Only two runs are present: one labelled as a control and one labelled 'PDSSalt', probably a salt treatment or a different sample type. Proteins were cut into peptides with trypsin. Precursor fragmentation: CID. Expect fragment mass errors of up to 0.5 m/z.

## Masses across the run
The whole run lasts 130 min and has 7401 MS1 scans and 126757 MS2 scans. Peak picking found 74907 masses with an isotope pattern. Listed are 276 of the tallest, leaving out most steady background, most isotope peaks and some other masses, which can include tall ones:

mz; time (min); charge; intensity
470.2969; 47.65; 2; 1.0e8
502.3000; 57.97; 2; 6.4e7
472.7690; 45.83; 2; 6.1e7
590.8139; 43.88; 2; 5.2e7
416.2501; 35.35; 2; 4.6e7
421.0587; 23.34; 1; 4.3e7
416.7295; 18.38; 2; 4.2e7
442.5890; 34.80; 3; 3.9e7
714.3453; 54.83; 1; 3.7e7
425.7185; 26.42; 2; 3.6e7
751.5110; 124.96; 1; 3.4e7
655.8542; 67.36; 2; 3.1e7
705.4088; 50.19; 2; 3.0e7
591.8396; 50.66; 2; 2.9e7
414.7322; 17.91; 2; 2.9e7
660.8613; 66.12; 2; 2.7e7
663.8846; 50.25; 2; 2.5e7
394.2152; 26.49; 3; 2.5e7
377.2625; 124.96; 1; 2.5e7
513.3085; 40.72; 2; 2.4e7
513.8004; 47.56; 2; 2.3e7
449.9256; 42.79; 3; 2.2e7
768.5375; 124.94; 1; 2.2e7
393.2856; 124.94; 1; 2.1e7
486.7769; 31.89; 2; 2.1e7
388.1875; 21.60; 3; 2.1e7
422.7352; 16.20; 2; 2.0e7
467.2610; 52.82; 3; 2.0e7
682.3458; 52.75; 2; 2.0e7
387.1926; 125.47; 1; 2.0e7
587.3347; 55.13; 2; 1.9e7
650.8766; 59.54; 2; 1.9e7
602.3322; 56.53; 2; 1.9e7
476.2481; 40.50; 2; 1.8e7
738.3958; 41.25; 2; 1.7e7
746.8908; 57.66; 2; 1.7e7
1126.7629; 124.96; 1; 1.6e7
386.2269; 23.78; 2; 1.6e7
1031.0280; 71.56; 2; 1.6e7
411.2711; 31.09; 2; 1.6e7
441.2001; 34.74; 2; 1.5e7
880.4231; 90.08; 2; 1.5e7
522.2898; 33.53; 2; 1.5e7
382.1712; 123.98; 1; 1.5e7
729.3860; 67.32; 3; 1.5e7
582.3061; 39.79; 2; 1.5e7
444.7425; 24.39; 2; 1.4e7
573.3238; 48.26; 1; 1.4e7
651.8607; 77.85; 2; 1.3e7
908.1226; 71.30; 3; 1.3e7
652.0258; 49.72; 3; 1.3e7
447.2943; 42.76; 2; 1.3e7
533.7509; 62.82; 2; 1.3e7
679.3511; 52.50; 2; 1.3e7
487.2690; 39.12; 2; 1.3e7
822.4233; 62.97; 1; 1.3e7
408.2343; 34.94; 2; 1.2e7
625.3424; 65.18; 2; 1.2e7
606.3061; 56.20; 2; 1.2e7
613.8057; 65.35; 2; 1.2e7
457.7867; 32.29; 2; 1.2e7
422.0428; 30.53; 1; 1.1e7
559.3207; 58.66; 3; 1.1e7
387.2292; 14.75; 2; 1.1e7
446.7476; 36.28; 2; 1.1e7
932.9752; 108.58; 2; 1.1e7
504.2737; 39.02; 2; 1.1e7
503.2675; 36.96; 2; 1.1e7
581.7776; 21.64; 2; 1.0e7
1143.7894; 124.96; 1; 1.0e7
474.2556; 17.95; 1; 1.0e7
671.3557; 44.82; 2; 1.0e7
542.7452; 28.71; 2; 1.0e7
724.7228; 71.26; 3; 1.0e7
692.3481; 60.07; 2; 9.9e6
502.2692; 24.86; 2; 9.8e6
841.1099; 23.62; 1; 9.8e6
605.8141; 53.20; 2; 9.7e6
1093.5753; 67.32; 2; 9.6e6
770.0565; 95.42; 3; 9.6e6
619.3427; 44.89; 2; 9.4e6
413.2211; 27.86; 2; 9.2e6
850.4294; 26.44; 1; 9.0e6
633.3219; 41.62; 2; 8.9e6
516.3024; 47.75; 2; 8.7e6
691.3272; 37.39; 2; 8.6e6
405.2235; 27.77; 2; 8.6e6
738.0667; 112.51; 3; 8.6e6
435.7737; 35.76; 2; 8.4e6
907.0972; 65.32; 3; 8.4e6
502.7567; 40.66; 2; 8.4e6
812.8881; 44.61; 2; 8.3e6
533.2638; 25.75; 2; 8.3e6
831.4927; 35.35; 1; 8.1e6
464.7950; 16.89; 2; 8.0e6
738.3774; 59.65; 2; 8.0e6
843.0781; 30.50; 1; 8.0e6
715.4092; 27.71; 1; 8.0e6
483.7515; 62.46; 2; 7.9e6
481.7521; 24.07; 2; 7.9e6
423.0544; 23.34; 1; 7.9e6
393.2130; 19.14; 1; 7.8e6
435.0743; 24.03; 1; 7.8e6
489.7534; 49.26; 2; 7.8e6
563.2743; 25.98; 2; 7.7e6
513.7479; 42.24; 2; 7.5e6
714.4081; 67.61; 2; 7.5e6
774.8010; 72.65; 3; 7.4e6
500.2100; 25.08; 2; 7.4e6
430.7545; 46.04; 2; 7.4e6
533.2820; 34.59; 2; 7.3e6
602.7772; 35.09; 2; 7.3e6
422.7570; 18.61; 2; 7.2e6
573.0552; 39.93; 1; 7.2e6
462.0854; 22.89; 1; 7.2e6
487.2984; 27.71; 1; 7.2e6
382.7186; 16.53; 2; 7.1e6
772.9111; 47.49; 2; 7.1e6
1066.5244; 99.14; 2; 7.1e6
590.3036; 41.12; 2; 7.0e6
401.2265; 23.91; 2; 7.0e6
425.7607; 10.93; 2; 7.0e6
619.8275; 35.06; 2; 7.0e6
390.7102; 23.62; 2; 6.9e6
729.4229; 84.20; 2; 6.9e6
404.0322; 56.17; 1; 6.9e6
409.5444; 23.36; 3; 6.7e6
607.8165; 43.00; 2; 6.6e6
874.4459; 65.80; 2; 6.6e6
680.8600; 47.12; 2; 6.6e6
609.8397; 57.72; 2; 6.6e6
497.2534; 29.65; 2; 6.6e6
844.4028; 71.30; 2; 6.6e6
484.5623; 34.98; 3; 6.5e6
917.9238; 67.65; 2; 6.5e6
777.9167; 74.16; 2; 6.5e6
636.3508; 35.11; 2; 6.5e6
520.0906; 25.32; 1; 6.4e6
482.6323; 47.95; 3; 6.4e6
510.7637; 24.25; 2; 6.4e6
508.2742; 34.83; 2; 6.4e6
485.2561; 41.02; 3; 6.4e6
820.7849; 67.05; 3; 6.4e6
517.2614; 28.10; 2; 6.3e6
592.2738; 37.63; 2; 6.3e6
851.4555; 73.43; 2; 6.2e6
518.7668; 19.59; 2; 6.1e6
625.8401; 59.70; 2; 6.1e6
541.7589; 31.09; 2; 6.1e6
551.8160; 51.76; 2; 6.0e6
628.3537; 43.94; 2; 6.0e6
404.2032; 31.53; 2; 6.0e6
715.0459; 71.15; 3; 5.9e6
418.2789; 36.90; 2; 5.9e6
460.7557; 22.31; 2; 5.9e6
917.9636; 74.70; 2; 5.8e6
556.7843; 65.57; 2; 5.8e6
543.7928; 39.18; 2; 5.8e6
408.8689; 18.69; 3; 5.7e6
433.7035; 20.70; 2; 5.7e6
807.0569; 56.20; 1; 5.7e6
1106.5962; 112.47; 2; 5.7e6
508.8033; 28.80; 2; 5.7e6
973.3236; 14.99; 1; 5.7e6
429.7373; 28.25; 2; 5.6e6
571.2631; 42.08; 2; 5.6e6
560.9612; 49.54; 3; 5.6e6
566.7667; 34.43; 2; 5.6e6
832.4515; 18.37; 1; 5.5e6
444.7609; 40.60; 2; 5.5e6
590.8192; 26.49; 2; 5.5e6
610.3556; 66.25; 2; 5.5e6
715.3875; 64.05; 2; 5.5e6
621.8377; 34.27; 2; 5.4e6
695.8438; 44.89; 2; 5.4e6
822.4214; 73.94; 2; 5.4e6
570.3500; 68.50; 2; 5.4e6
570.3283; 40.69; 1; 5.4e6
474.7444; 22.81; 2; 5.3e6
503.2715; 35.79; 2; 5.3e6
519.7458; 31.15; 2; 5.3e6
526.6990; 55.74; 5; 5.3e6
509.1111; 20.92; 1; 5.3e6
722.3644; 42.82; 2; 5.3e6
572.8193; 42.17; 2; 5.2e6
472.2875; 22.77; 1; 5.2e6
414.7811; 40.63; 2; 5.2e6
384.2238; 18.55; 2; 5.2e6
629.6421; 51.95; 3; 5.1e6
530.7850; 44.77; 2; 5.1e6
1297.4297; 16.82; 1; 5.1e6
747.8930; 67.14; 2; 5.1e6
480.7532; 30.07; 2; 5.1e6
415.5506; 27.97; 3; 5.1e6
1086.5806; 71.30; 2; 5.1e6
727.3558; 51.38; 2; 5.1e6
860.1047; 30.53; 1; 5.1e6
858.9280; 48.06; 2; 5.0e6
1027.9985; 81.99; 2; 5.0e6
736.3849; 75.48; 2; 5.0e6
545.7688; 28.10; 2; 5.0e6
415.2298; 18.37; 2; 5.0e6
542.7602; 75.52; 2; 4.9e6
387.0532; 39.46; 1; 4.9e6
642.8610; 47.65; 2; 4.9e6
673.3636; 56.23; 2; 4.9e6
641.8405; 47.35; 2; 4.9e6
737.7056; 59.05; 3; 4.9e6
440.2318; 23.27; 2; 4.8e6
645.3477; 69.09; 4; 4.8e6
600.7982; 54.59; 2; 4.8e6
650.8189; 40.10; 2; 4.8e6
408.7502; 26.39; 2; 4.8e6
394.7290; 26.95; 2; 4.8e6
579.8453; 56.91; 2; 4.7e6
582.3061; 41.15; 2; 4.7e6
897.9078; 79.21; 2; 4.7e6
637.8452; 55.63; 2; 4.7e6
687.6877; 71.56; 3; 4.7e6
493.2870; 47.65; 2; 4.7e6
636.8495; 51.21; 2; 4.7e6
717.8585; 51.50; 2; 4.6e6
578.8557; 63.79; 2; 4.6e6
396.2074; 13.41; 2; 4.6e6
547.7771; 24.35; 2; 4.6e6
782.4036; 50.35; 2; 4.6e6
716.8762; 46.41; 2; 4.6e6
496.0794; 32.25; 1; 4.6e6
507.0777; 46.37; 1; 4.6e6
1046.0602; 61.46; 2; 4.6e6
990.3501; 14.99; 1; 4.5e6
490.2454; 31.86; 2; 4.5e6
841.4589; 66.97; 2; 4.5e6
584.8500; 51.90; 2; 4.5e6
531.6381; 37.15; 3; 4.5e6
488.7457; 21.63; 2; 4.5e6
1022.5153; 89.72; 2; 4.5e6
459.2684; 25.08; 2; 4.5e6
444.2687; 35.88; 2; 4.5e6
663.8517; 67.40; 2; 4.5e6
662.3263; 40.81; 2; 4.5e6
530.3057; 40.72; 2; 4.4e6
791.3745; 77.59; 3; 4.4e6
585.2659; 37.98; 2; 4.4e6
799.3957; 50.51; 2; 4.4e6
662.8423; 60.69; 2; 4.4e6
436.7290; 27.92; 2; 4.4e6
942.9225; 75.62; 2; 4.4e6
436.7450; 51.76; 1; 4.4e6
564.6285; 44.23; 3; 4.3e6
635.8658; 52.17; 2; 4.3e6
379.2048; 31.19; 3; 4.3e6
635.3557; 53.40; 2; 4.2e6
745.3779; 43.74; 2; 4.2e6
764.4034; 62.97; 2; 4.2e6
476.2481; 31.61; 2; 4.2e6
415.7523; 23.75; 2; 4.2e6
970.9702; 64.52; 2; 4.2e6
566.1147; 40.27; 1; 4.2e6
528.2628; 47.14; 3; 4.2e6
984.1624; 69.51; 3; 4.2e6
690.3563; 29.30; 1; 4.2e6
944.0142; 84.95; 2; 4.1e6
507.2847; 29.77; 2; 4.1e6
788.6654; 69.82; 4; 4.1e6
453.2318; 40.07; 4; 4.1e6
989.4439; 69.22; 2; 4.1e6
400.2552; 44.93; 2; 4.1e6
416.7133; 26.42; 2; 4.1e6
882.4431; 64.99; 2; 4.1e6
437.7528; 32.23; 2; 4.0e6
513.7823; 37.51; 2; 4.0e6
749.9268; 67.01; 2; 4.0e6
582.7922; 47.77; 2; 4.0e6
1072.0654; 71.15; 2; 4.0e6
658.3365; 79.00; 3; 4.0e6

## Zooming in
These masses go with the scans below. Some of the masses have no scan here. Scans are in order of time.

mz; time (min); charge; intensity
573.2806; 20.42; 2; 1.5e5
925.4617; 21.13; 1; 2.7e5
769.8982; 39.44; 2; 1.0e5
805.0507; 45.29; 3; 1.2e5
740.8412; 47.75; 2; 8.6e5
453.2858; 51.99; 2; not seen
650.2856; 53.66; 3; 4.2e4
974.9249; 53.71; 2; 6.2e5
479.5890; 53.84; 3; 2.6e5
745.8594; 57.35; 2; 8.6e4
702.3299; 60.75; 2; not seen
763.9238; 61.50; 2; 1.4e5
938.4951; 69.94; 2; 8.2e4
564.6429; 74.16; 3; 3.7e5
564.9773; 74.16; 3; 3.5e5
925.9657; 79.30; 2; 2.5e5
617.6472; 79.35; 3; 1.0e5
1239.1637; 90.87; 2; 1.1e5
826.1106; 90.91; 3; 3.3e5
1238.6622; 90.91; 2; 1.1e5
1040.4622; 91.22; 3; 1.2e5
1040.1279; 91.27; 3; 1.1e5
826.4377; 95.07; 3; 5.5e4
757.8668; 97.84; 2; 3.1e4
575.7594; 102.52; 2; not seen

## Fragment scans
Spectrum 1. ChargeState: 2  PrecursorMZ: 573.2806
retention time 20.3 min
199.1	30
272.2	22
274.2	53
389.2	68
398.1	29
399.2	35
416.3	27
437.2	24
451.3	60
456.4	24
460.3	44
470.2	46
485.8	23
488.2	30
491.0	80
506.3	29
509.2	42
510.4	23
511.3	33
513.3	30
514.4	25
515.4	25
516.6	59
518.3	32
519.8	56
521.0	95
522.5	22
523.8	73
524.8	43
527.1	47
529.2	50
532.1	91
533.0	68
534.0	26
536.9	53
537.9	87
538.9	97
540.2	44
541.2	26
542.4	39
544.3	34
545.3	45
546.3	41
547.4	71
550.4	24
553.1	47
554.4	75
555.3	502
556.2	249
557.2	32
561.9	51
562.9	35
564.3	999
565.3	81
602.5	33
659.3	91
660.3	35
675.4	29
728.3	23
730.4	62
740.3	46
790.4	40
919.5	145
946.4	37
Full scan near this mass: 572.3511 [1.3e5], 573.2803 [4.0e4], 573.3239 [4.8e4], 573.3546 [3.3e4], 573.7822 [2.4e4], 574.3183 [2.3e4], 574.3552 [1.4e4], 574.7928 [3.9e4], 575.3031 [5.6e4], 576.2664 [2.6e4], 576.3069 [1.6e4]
Peak annotations:
y2: 274.2
y3: 389.2
y4: 488.2
y5: 602.5
y6: 659.3
y7: 730.4
y9: 946.4
b4: 416.3
b6: 544.3
b4-H2O: 398.1
b4-NH3: 399.2
b8-NH3: 740.3
precursor-H2O++: 564.3
y6 isotope: 660.3
Peptide candidates:
1) QASEAGNVDVR 99%

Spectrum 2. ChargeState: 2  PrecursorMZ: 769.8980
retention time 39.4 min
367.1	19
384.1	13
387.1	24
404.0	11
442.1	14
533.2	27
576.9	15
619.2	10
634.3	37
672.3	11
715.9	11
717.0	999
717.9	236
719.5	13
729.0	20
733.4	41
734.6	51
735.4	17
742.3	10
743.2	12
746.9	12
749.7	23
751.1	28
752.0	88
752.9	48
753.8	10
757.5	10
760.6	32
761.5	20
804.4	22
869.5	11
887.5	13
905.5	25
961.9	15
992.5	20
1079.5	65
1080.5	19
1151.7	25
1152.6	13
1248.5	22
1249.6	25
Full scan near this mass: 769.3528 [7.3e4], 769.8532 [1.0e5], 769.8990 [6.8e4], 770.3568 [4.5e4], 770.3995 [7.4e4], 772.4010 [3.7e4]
Peak annotations:
y5: 533.2
y7: 733.4
y8: 804.4
y10: 992.5
y11: 1079.5
y15++: 734.6
y11 isotope: 1080.5
Peptide candidates:
1) ATSSISSTAVTGEISK 99%

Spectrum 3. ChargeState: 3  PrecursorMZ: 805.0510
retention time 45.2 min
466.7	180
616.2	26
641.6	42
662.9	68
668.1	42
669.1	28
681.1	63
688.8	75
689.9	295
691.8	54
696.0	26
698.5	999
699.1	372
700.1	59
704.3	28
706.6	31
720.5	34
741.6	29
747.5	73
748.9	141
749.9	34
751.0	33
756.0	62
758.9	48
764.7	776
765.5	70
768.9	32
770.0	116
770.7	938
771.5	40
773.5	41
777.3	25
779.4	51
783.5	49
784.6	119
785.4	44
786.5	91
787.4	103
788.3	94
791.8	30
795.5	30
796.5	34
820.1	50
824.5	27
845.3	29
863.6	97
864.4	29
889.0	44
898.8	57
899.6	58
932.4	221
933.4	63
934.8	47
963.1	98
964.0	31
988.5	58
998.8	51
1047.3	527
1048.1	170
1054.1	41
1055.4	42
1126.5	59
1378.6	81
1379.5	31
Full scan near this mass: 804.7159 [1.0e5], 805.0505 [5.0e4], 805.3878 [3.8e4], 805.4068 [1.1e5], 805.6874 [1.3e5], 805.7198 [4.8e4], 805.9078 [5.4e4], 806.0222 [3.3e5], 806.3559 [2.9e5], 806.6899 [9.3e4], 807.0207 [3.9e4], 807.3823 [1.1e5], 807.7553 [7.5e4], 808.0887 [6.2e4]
Peak annotations:
y16++: 784.6
y17++: 820.1
y18++: 863.6
y21++: 963.1
y23++: 1047.3
y23+++: 698.5
b7: 616.2
b10: 845.3
y15++ or b18-H2O++: 748.9
Peptide candidates:
1) DGFPAGAASAAGGAPQMGHSSALQQK at M+1 90%

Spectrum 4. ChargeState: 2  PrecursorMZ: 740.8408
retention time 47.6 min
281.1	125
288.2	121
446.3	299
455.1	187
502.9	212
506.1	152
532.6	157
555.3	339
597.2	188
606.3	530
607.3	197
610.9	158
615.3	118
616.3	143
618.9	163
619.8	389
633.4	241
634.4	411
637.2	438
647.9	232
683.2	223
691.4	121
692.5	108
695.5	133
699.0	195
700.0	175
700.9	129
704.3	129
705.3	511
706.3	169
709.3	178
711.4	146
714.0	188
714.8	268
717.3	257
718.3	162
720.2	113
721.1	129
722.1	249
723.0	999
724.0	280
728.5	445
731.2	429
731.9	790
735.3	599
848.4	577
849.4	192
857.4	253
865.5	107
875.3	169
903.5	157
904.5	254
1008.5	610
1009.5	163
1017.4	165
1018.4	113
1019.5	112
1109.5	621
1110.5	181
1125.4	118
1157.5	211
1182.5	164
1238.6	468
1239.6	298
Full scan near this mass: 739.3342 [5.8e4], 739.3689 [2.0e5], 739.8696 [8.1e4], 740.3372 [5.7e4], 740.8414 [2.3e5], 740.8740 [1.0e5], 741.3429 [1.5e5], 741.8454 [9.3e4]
Peak annotations:
y2: 288.2
y4: 446.3
y5: 606.3
y6: 735.3
y7: 848.4
y8: 1008.5
y9: 1109.5
y9++: 555.3
y10: 1238.6
y10++: 619.8
b7: 875.3
b4-H2O: 455.1
b5-H2O: 615.3
b7-H2O: 857.4
b8-H2O: 1017.4
precursor-H2O++: 731.9
y5 isotope: 607.3
y7 isotope: 849.4
y8 isotope: 1009.5
b8-H2O isotope: 1018.4
y9 isotope: 1110.5
y10 isotope: 1239.6
Peptide candidates:
1) EIETC[Carbamidomethyl]IEC[Carbamidomethyl]SALR 99%

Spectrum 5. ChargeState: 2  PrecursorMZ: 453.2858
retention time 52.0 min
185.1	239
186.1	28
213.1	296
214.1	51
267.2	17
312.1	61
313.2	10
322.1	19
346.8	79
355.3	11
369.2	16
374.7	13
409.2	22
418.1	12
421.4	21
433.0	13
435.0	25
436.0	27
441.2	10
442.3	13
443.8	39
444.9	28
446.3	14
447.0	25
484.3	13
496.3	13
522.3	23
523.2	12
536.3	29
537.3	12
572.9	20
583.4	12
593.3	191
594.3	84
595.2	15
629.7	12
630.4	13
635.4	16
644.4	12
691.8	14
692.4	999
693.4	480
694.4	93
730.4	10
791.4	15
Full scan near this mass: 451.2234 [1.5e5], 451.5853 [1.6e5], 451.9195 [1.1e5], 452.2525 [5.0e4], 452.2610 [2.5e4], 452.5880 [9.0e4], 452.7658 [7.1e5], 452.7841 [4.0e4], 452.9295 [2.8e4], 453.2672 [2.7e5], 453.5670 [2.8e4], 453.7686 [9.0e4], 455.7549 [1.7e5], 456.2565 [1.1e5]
Peak annotations:
y3: 409.2
y4: 522.3
precursor-H2O++: 443.8
Peptide candidates:
1) VGLLLYAR at M+1 60%
2) VLGLLYAR at M+1 20%
The peaks leave doubt about the order of one residue pair.

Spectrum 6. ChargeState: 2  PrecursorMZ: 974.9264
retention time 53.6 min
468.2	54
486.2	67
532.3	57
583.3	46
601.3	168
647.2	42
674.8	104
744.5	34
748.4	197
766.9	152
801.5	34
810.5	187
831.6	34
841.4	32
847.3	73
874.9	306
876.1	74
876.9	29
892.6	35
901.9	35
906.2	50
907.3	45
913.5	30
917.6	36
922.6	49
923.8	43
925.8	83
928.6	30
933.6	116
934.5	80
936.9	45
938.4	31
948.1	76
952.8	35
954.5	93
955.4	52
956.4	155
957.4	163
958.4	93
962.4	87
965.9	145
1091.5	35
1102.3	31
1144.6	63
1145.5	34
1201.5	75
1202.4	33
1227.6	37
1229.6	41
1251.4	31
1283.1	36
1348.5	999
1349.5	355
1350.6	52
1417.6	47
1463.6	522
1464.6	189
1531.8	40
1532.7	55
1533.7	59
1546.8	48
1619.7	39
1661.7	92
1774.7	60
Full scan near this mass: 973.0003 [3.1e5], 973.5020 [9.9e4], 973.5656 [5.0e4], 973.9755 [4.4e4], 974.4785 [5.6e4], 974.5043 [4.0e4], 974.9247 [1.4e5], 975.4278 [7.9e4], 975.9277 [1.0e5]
Peak annotations:
y4: 532.3
y5: 647.2
y6: 748.4
y7: 847.3
y8: 962.4
y9: 1091.5
y10: 1251.4
y11: 1348.5
y11++: 674.8
y12: 1463.6
y14: 1619.7
y14++: 810.5
y15++: 874.9
b5: 486.2
b6: 601.3
b10: 1102.3
b11: 1201.5
b13: 1417.6
b15: 1661.7
b16: 1774.7
b5-H2O: 468.2
b6-H2O: 583.3
precursor-H2O++: 965.9
b11 isotope: 1202.4
y11 isotope: 1349.5
y12 isotope: 1464.6
Peptide candidates:
1) SLEGVDPC[Carbamidomethyl]EDVTDEDIR 99%

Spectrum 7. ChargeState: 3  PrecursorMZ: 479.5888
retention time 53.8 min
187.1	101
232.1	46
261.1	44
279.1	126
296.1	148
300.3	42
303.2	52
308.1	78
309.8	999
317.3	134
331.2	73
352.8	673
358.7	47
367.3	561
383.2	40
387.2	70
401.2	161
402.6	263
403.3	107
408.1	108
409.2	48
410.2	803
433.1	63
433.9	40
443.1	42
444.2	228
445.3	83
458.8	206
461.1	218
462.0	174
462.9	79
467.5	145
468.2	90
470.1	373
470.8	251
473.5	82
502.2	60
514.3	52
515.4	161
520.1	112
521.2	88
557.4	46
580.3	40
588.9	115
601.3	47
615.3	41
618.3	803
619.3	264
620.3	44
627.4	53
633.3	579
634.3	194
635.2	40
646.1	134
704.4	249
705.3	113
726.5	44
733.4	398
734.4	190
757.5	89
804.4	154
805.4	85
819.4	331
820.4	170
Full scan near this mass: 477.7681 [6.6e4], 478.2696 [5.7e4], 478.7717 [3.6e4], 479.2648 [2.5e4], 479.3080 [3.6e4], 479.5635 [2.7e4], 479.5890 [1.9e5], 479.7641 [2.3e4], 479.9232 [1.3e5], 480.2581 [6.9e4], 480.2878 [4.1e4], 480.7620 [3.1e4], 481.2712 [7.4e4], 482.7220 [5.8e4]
Peak annotations:
y3: 408.1
y5: 618.3
y5++: 309.8
y6: 733.4
y6++: 367.3
y7: 804.4
y7++: 402.6
b3: 433.1
b4: 520.1
b5: 633.3
b5++: 317.3
b6: 704.4
b6++: 352.8
b7: 819.4
b7++: 410.2
b8++: 458.8
b9++: 515.4
b10++: 588.9
b11++: 646.1
y5-NH3: 601.3
b4-H2O: 502.2
b5-H2O: 615.3
b7-H2O++: 401.2
y5 isotope: 619.3
b5 isotope: 634.3
b6 isotope: 705.3
y6 isotope: 734.4
y7 isotope: 805.4
b7 isotope: 820.4
Peptide candidates:
1) RFESLADPLFNK 99%

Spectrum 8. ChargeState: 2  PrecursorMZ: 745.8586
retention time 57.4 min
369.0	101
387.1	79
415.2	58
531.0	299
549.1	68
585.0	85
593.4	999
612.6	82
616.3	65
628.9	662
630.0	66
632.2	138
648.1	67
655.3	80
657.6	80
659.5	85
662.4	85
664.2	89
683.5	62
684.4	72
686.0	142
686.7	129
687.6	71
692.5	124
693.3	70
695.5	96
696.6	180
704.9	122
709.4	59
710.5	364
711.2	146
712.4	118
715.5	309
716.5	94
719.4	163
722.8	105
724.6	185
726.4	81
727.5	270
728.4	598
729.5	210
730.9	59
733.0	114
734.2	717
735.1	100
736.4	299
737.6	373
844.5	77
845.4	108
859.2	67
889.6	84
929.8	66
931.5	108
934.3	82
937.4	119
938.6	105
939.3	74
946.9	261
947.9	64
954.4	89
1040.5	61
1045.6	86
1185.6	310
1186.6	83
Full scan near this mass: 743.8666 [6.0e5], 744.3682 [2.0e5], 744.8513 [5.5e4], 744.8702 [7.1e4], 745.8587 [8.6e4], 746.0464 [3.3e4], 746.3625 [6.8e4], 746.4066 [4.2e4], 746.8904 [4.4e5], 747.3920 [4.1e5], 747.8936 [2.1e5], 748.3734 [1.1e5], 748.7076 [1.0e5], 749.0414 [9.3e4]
Peak annotations:
y6: 715.5
y7: 844.5
y10: 1185.6
y10++: 593.4
y11++: 628.9
b8: 889.6
y6 isotope: 716.5
y10 isotope: 1186.6
Peptide candidates:
1) SFAPDEEINEALR 45%

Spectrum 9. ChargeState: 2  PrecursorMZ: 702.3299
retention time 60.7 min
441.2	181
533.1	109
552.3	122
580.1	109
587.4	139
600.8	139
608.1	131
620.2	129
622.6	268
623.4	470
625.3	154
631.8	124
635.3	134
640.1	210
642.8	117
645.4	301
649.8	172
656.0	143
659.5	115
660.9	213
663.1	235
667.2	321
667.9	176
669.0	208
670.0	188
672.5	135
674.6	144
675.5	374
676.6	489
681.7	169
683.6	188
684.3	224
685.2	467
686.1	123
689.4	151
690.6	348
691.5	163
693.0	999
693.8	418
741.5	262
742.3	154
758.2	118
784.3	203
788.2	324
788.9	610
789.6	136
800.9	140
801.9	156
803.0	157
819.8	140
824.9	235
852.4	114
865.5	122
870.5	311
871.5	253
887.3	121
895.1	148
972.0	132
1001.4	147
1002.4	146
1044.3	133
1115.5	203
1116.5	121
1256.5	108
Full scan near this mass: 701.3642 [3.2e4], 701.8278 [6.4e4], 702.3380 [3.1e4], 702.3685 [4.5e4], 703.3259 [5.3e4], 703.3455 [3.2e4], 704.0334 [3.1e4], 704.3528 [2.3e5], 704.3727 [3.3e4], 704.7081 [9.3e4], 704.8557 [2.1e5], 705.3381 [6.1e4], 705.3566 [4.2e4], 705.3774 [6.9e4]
Peak annotations:
y3: 441.2
y6: 741.5
y7: 870.5
y8: 1001.4
y9: 1115.5
b5: 533.1
b11: 1256.5
y4-NH3: 552.3
precursor-H2O++: 693.0
y6 isotope: 742.3
y9 isotope: 1116.5
Peptide candidates:
1) MGVNMETAQFFK at M+1 99%

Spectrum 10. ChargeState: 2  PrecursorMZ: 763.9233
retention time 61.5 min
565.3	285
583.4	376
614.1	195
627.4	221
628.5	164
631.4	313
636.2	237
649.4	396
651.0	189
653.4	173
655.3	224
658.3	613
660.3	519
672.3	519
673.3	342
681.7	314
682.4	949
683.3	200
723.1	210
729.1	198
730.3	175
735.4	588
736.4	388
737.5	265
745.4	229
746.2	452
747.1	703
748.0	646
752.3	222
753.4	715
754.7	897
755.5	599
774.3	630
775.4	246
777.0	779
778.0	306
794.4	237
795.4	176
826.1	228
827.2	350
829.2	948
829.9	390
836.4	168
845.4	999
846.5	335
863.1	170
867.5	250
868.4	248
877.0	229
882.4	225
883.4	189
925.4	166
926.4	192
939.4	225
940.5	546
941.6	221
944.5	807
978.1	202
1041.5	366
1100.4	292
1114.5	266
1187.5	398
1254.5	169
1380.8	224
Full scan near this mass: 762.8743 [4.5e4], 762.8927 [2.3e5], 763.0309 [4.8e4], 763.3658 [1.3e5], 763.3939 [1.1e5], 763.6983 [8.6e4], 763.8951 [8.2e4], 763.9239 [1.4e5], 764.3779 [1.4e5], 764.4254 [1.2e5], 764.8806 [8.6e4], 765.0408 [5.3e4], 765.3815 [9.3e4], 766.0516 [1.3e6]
Peak annotations:
y6: 660.3
y7: 774.3
y8: 845.4
y9: 944.5
y11: 1114.5
y13++: 672.3
b6: 583.4
b7: 682.4
b8: 753.4
b9: 867.5
b14: 1380.8
b6-H2O: 565.3
b8-H2O: 735.4
precursor-H2O++: 754.7
b7 isotope: 683.3
y7 isotope: 775.4
y8 isotope: 846.5
Peptide candidates:
1) ALDLGLVANPTESVK 99%

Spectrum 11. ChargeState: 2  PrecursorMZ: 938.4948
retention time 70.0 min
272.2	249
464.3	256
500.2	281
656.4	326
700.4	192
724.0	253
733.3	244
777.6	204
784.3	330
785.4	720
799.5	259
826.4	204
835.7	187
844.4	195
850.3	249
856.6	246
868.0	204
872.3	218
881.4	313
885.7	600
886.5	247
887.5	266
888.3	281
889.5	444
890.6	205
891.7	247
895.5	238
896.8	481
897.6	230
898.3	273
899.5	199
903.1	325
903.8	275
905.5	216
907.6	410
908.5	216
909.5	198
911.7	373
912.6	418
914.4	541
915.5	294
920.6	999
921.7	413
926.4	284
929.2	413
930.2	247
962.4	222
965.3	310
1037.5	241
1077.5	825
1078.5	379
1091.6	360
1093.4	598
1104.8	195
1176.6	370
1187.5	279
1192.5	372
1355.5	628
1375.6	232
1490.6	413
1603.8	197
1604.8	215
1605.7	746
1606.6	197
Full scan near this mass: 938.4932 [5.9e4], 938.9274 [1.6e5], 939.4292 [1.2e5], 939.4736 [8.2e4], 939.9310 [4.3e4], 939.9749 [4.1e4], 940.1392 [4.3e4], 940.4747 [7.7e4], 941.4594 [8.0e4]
Peak annotations:
y7: 785.4
y8: 914.4
y9: 1077.5
y10: 1176.6
y15++: 844.4
b7: 700.4
b8: 799.5
b9: 962.4
b10: 1091.6
precursor-H2O++: 929.2
y8 isotope: 915.5
y9 isotope: 1078.5
Peptide candidates:
1) TSGLDLLVYEPQSNALR 90%

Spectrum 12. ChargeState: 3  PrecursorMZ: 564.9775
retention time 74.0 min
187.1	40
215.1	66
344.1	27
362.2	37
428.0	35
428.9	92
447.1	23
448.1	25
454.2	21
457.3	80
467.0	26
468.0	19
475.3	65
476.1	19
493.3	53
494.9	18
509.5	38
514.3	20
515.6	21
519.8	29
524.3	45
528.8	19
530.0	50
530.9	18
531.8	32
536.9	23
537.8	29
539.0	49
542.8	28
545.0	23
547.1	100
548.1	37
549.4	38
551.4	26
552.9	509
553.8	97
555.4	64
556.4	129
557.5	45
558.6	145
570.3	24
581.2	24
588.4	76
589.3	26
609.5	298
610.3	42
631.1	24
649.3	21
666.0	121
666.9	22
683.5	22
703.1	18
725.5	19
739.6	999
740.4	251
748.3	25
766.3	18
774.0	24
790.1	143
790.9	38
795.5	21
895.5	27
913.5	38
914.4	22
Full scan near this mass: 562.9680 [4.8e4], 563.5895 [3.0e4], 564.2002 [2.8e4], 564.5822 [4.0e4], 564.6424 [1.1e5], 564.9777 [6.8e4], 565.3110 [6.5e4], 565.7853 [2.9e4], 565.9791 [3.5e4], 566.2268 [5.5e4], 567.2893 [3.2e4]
Peak annotations:
y5: 649.3
y9++: 524.3
y10++: 552.9
y11++: 609.5
y12++: 666.0
y13++: 739.6
y14++: 790.1
b2: 215.1
b3: 362.2
b4: 475.3
b5: 588.4
b8++: 428.9
precursor-H2O+++: 558.6
b4 isotope: 476.1
b5 isotope: 589.3
Peptide candidates:
1) ITFLIGPDVSAHFFK at M+1 99%

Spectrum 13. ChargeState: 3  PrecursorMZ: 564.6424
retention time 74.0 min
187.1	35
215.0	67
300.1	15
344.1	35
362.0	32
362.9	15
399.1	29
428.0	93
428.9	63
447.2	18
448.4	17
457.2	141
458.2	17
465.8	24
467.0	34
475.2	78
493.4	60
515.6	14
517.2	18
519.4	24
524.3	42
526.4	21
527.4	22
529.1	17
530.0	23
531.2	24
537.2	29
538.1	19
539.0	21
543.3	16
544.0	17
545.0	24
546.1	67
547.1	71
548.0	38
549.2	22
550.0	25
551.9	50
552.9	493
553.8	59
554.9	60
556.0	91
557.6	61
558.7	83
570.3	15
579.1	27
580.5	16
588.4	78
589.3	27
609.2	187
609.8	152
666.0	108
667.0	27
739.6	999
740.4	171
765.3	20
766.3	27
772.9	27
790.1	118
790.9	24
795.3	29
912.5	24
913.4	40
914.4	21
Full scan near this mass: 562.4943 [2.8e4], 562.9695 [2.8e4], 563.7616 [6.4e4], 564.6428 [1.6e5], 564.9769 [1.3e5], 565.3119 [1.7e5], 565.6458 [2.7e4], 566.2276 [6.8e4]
Peak annotations:
y9++: 524.3
y10++: 552.9
y11++: 609.2
y12++: 666.0
y13++: 739.6
y14++: 790.1
b2: 215.0
b3: 362.0
b4: 475.2
b5: 588.4
b4-H2O: 457.2
a2: 187.1
precursor-H2O+++: 558.7
b4-H2O isotope: 458.2
b5 isotope: 589.3
Peptide candidates:
1) ITFLIGPDVSAHFFK 95%

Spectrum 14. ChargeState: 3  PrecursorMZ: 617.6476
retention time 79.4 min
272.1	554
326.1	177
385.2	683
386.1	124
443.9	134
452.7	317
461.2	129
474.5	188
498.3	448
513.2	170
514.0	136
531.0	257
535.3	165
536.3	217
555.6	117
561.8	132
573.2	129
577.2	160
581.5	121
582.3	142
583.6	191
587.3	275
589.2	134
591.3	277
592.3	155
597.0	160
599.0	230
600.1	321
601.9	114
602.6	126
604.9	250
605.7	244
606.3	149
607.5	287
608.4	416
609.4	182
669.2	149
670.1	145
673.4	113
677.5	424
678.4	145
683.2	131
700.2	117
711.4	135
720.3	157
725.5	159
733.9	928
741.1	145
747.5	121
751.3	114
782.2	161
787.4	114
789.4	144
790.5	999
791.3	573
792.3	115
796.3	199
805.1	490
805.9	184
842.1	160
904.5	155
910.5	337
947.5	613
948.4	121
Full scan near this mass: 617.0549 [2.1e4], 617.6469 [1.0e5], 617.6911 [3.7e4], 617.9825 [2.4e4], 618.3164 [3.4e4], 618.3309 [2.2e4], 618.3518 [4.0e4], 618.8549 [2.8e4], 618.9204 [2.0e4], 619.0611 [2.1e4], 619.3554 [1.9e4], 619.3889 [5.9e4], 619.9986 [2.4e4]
Peak annotations:
y2: 272.1
y3: 385.2
y4: 498.3
y7: 904.5
y7++: 452.7
y9++: 531.0
y10++: 587.3
y12++: 673.4
b8: 791.3
b10: 947.5
b13++: 677.5
b14++: 733.9
b15++: 790.5
b6-H2O: 589.2
y3 isotope: 386.1
b8 isotope: 792.3
b10 isotope: 948.4
Peptide candidates:
1) AGDFDTALGVYNEIIPR 99%

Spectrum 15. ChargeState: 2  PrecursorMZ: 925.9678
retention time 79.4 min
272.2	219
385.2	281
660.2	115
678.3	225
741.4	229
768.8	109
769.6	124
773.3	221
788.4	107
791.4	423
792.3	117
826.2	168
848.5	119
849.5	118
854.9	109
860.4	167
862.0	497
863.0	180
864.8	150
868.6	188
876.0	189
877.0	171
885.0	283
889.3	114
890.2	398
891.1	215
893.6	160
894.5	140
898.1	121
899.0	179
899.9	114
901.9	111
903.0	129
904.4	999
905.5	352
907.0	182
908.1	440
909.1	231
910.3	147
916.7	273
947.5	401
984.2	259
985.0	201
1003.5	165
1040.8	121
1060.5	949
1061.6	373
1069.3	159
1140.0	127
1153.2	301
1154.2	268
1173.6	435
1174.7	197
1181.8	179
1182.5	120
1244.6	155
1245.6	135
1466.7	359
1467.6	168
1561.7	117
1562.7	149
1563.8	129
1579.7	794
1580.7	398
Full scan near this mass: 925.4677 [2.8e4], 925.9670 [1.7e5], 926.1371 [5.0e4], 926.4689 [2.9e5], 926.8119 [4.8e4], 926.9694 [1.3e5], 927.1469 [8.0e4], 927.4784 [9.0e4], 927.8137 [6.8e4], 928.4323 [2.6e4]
Same neutral mass as scan 14, in a different charge state and at about the same time. Recurring here: scan 14's b8, b10, y2, y3 and y7.
Peak annotations:
y2: 272.2
y3: 385.2
y6: 741.4
y7: 904.4
y8: 1003.5
y9: 1060.5
y10: 1173.6
y11: 1244.6
y15++: 862.0
y16++: 890.2
b7: 678.3
b8: 791.4
b9: 848.5
b10: 947.5
b14: 1466.7
b15: 1579.7
b7-H2O: 660.2
b8-H2O: 773.3
b15-H2O: 1561.7
b15-NH3: 1562.7
b8 isotope: 792.3
y7 isotope: 905.5
y9 isotope: 1061.6
y10 isotope: 1174.7
y11 isotope: 1245.6
b14 isotope: 1467.6
b15-NH3 isotope: 1563.8
b15 isotope: 1580.7
Peptide candidates:
1) AGDFDTALGVYNEIIPR 99%

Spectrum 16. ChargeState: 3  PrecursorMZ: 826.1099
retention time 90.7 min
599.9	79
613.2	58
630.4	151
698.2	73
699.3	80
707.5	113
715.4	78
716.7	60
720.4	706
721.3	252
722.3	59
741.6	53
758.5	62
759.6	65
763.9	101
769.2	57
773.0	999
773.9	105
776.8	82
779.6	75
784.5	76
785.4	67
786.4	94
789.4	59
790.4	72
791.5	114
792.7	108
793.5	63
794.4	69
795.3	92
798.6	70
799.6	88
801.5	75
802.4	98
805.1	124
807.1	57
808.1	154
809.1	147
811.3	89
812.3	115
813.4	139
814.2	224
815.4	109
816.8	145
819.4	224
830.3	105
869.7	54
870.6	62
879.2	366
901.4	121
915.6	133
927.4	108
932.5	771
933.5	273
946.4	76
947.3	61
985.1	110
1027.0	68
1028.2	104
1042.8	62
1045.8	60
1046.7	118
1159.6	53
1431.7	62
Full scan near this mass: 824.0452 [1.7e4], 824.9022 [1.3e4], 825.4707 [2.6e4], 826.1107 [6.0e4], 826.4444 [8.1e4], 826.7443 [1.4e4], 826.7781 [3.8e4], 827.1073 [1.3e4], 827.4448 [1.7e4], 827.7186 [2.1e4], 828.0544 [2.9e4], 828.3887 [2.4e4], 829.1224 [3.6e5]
Peak annotations:
y6: 720.4
y7: 819.4
y8: 932.5
y10: 1159.6
b6: 630.4
b8: 830.3
b9: 901.4
b14: 1431.7
b15++: 773.0
b17++: 879.2
b18++: 927.4
y7-H2O: 801.5
b6-NH3: 613.2
b8-H2O: 812.3
b8-NH3: 813.4
b12-H2O++: 599.9
b14-H2O++: 707.5
b15-H2O++: 763.9
y7-NH3 or a8: 802.4
y6 isotope: 721.3
y8 isotope: 933.5
Peptide candidates:
1) SLTNDVTVADTVTNIIVPTFDIK 90%

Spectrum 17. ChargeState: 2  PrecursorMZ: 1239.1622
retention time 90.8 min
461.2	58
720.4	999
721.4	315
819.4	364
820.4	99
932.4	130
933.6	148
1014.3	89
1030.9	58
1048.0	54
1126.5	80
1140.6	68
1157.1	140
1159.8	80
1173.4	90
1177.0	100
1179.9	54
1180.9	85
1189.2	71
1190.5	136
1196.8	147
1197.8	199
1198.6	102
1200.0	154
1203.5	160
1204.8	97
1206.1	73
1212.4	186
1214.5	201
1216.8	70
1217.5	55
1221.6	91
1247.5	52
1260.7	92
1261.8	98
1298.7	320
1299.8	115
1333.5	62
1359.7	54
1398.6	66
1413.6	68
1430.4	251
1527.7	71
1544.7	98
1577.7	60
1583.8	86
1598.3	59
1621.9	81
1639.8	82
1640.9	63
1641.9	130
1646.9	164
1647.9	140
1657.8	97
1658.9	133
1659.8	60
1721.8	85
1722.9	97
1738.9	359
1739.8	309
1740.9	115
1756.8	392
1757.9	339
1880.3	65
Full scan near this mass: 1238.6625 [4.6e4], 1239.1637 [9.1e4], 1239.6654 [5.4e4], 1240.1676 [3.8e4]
Peak annotations:
y6: 720.4
y7: 819.4
y8: 932.4
y10: 1159.8
y11: 1260.7
y12: 1359.7
y15: 1646.9
y19++: 1030.9
b15: 1544.7
b16: 1657.8
b17: 1756.8
b14-H2O: 1413.6
b15-NH3: 1527.7
b16-H2O: 1639.8
b17-H2O: 1738.9
y6 isotope: 721.4
y7 isotope: 820.4
y15 isotope: 1647.9
b17-H2O isotope: 1739.8
b17 isotope: 1757.9
Peptide candidates:
1) SLTNDVTVADTVTNIIVPTFDIK at M+1 90%

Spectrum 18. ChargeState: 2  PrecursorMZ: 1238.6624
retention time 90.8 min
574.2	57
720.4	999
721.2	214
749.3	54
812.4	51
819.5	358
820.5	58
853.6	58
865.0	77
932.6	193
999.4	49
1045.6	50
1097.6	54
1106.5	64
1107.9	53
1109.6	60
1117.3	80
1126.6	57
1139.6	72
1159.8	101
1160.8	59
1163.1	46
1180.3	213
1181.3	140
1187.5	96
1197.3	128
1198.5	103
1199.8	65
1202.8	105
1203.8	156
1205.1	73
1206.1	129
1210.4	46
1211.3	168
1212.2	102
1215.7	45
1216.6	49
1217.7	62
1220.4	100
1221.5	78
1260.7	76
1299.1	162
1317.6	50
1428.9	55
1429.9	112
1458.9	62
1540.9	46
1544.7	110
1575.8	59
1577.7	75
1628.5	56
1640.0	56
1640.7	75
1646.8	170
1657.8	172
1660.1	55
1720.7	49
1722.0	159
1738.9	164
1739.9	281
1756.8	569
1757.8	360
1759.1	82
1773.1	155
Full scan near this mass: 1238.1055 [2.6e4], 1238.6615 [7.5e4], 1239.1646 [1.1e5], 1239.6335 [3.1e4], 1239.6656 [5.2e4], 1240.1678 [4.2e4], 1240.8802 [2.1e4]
The same neutral mass as scan 16, in a different charge state and at about the same time. Shared peaks include that scan's y6, y7, y8 and y10.
Peak annotations:
y6: 720.4
y7: 819.5
y8: 932.6
y9: 1045.6
y10: 1159.8
y11: 1260.7
y14: 1575.8
y15: 1646.8
b12: 1216.6
b13: 1317.6
b15: 1544.7
b16: 1657.8
b17: 1756.8
b8-H2O: 812.4
b10-NH3: 999.4
b16-H2O: 1640.0
b16-NH3: 1640.7
b17-H2O: 1738.9
b17-NH3: 1739.9
y6 isotope: 721.2
y7 isotope: 820.5
y10 isotope: 1160.8
b17 isotope: 1757.8
Peptide candidates:
1) SLTNDVTVADTVTNIIVPTFDIK 90%

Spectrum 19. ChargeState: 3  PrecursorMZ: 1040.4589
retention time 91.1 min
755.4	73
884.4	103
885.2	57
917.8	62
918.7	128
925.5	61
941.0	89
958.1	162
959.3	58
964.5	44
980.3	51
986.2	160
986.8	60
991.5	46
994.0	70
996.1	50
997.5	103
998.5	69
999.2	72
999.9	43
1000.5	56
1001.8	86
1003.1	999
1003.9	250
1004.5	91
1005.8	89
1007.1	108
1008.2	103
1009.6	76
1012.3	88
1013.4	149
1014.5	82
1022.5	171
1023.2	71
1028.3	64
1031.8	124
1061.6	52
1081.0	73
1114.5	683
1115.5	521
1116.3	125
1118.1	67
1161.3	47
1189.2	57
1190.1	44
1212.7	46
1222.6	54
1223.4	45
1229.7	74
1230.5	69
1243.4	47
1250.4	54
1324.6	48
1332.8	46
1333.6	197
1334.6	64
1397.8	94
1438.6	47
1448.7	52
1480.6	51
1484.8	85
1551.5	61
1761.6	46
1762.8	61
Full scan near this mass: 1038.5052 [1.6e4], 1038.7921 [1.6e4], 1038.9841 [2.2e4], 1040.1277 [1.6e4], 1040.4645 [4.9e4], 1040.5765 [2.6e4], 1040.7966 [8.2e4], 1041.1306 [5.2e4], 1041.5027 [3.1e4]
Peak annotations:
y7: 755.4
y8: 884.4
y9: 997.5
y17++: 1003.1
y19++: 1081.0
y21++: 1222.6
b9: 1114.5
b16++: 1012.3
b17++: 1061.6
b18++: 1118.1
y8 isotope: 885.2
y9 isotope: 998.5
b9 isotope: 1115.5
Peptide candidates:
1) MIEWDPWGVPDDYEC[Carbamidomethyl]EVIEDDAPIPK at M+1 60%

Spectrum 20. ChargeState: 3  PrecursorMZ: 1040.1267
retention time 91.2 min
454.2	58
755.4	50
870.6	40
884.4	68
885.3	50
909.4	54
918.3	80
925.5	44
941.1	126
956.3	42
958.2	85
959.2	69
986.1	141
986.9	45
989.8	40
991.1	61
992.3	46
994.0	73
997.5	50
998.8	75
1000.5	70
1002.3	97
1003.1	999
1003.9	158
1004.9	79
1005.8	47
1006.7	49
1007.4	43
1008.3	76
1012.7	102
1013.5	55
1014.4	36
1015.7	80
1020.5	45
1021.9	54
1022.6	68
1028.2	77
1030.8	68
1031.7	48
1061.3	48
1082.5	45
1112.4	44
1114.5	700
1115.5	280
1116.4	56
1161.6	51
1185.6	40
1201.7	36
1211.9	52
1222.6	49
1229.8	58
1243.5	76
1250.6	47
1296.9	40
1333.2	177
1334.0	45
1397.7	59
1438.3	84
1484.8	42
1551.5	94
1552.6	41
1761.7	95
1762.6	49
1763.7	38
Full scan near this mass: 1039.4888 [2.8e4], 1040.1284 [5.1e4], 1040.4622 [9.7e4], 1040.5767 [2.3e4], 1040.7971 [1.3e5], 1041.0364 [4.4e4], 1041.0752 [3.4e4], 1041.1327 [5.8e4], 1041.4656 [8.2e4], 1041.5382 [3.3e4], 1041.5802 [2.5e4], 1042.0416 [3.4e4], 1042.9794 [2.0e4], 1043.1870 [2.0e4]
Peak annotations:
y4: 454.2
y7: 755.4
y8: 884.4
y9: 997.5
y17++: 1003.1
y21++: 1222.6
b7: 958.2
b9: 1114.5
b22++: 1333.2
b9 isotope: 1115.5
Peptide candidates:
1) MIEWDPWGVPDDYEC[Carbamidomethyl]EVIEDDAPIPK 90%

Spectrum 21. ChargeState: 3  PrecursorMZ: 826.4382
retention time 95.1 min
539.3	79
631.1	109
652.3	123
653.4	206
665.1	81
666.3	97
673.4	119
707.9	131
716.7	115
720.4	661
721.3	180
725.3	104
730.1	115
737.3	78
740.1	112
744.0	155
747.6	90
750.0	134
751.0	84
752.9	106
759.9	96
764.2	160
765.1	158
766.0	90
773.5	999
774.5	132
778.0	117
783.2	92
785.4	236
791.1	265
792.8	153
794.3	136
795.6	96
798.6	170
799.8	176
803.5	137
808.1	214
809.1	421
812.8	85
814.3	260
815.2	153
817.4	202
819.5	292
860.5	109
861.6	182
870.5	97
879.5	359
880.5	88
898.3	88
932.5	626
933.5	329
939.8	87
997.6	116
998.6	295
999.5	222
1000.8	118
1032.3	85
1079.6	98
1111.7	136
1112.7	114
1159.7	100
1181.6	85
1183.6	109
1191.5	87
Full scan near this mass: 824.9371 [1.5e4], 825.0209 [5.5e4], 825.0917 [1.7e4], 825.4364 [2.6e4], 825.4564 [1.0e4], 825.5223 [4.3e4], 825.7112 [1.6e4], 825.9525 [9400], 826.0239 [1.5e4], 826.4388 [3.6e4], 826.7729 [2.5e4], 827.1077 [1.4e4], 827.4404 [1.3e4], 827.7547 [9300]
Peak annotations:
y6: 720.4
y7: 819.5
y8: 932.5
y10: 1159.7
b15++: 773.5
b17++: 879.5
y6 isotope: 721.3
y8 isotope: 933.5
Peptide candidates:
1) SLTN[Deamidated]DVTVADTVTNIIVPTFDIK 45%

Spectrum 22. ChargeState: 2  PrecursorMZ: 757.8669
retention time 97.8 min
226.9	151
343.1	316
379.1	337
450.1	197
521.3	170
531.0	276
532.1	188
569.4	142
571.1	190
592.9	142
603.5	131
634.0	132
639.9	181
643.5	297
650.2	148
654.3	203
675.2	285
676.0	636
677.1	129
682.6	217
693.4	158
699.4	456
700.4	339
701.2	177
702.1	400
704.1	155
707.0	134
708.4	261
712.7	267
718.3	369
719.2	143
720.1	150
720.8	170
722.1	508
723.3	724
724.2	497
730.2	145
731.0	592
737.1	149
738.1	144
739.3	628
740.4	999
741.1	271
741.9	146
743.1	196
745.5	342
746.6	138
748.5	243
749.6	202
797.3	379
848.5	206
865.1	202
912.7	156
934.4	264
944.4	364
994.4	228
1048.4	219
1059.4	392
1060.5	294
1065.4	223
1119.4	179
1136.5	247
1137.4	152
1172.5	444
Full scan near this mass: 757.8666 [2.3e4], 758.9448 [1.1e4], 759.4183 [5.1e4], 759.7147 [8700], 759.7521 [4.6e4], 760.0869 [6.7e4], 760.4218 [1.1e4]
Peak annotations:
y3: 379.1
y4: 450.1
y6: 650.2
y7: 797.3
y8: 944.4
y9: 1059.4
y10: 1172.5
y11++: 643.5
b3: 343.1
b5: 571.1
b6: 718.3
b8: 994.4
b9: 1065.4
b10: 1136.5
b9-NH3: 1048.4
b10-NH3: 1119.4
y5 or y9-H2O++: 521.3
b6 isotope: 719.2
y9 isotope: 1060.5
b10 isotope: 1137.4
Peptide candidates:
1) DNILDFFEAAGFR 99%

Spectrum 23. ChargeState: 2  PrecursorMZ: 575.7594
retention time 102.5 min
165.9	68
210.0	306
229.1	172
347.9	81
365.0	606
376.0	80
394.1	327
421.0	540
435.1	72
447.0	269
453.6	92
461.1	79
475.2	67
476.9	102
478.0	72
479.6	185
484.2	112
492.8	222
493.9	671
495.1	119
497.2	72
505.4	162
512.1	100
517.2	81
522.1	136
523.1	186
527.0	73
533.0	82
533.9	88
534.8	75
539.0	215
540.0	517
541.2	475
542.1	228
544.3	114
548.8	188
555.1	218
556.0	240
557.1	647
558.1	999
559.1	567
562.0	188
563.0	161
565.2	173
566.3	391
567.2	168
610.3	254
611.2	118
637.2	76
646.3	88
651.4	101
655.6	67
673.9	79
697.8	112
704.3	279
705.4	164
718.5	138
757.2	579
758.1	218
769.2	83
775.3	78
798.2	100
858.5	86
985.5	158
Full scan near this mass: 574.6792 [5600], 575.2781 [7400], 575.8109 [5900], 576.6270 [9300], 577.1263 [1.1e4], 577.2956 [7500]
Peak annotations:
y1: 165.9
y3: 394.1
y4: 541.2
y5: 704.3
b3: 347.9
b4: 447.0
b5: 610.3
b6: 757.2
b8: 985.5
precursor-H2O++: 566.3
y4 isotope: 542.1
b5 isotope: 611.2
y5 isotope: 705.4
b6 isotope: 758.1
Peptide candidates:
1) DTMVYFDLF 99%

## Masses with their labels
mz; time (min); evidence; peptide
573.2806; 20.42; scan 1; QASEAGNVDVR
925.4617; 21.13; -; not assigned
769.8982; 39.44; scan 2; ATSSISSTAVTGEISK
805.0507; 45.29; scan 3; DGFPAGAASAAGGAPQMGHSSALQQK at M+1
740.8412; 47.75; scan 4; EIETC[Carbamidomethyl]IEC[Carbamidomethyl]SALR
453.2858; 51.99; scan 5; VGLLLYAR at M+1 (uncertain)
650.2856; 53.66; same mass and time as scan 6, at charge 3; SLEGVDPC[Carbamidomethyl]EDVTDEDIR
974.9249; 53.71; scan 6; SLEGVDPC[Carbamidomethyl]EDVTDEDIR
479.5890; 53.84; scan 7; RFESLADPLFNK
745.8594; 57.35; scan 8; SFAPDEEINEALR (only a guess)
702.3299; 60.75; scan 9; MGVNMETAQFFK at M+1
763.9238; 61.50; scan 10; ALDLGLVANPTESVK
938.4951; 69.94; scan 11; TSGLDLLVYEPQSNALR
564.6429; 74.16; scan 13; ITFLIGPDVSAHFFK
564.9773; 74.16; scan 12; ITFLIGPDVSAHFFK at M+1
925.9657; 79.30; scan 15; AGDFDTALGVYNEIIPR
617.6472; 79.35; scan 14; AGDFDTALGVYNEIIPR
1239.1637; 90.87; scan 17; SLTNDVTVADTVTNIIVPTFDIK at M+1
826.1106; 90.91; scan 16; SLTNDVTVADTVTNIIVPTFDIK
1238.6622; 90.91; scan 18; SLTNDVTVADTVTNIIVPTFDIK
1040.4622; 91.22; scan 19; MIEWDPWGVPDDYEC[Carbamidomethyl]EVIEDDAPIPK at M+1 (uncertain)
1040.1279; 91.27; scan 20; MIEWDPWGVPDDYEC[Carbamidomethyl]EVIEDDAPIPK
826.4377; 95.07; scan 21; SLTN[Deamidated]DVTVADTVTNIIVPTFDIK (only a guess)
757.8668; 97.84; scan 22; DNILDFFEAAGFR
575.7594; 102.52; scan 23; DTMVYFDLF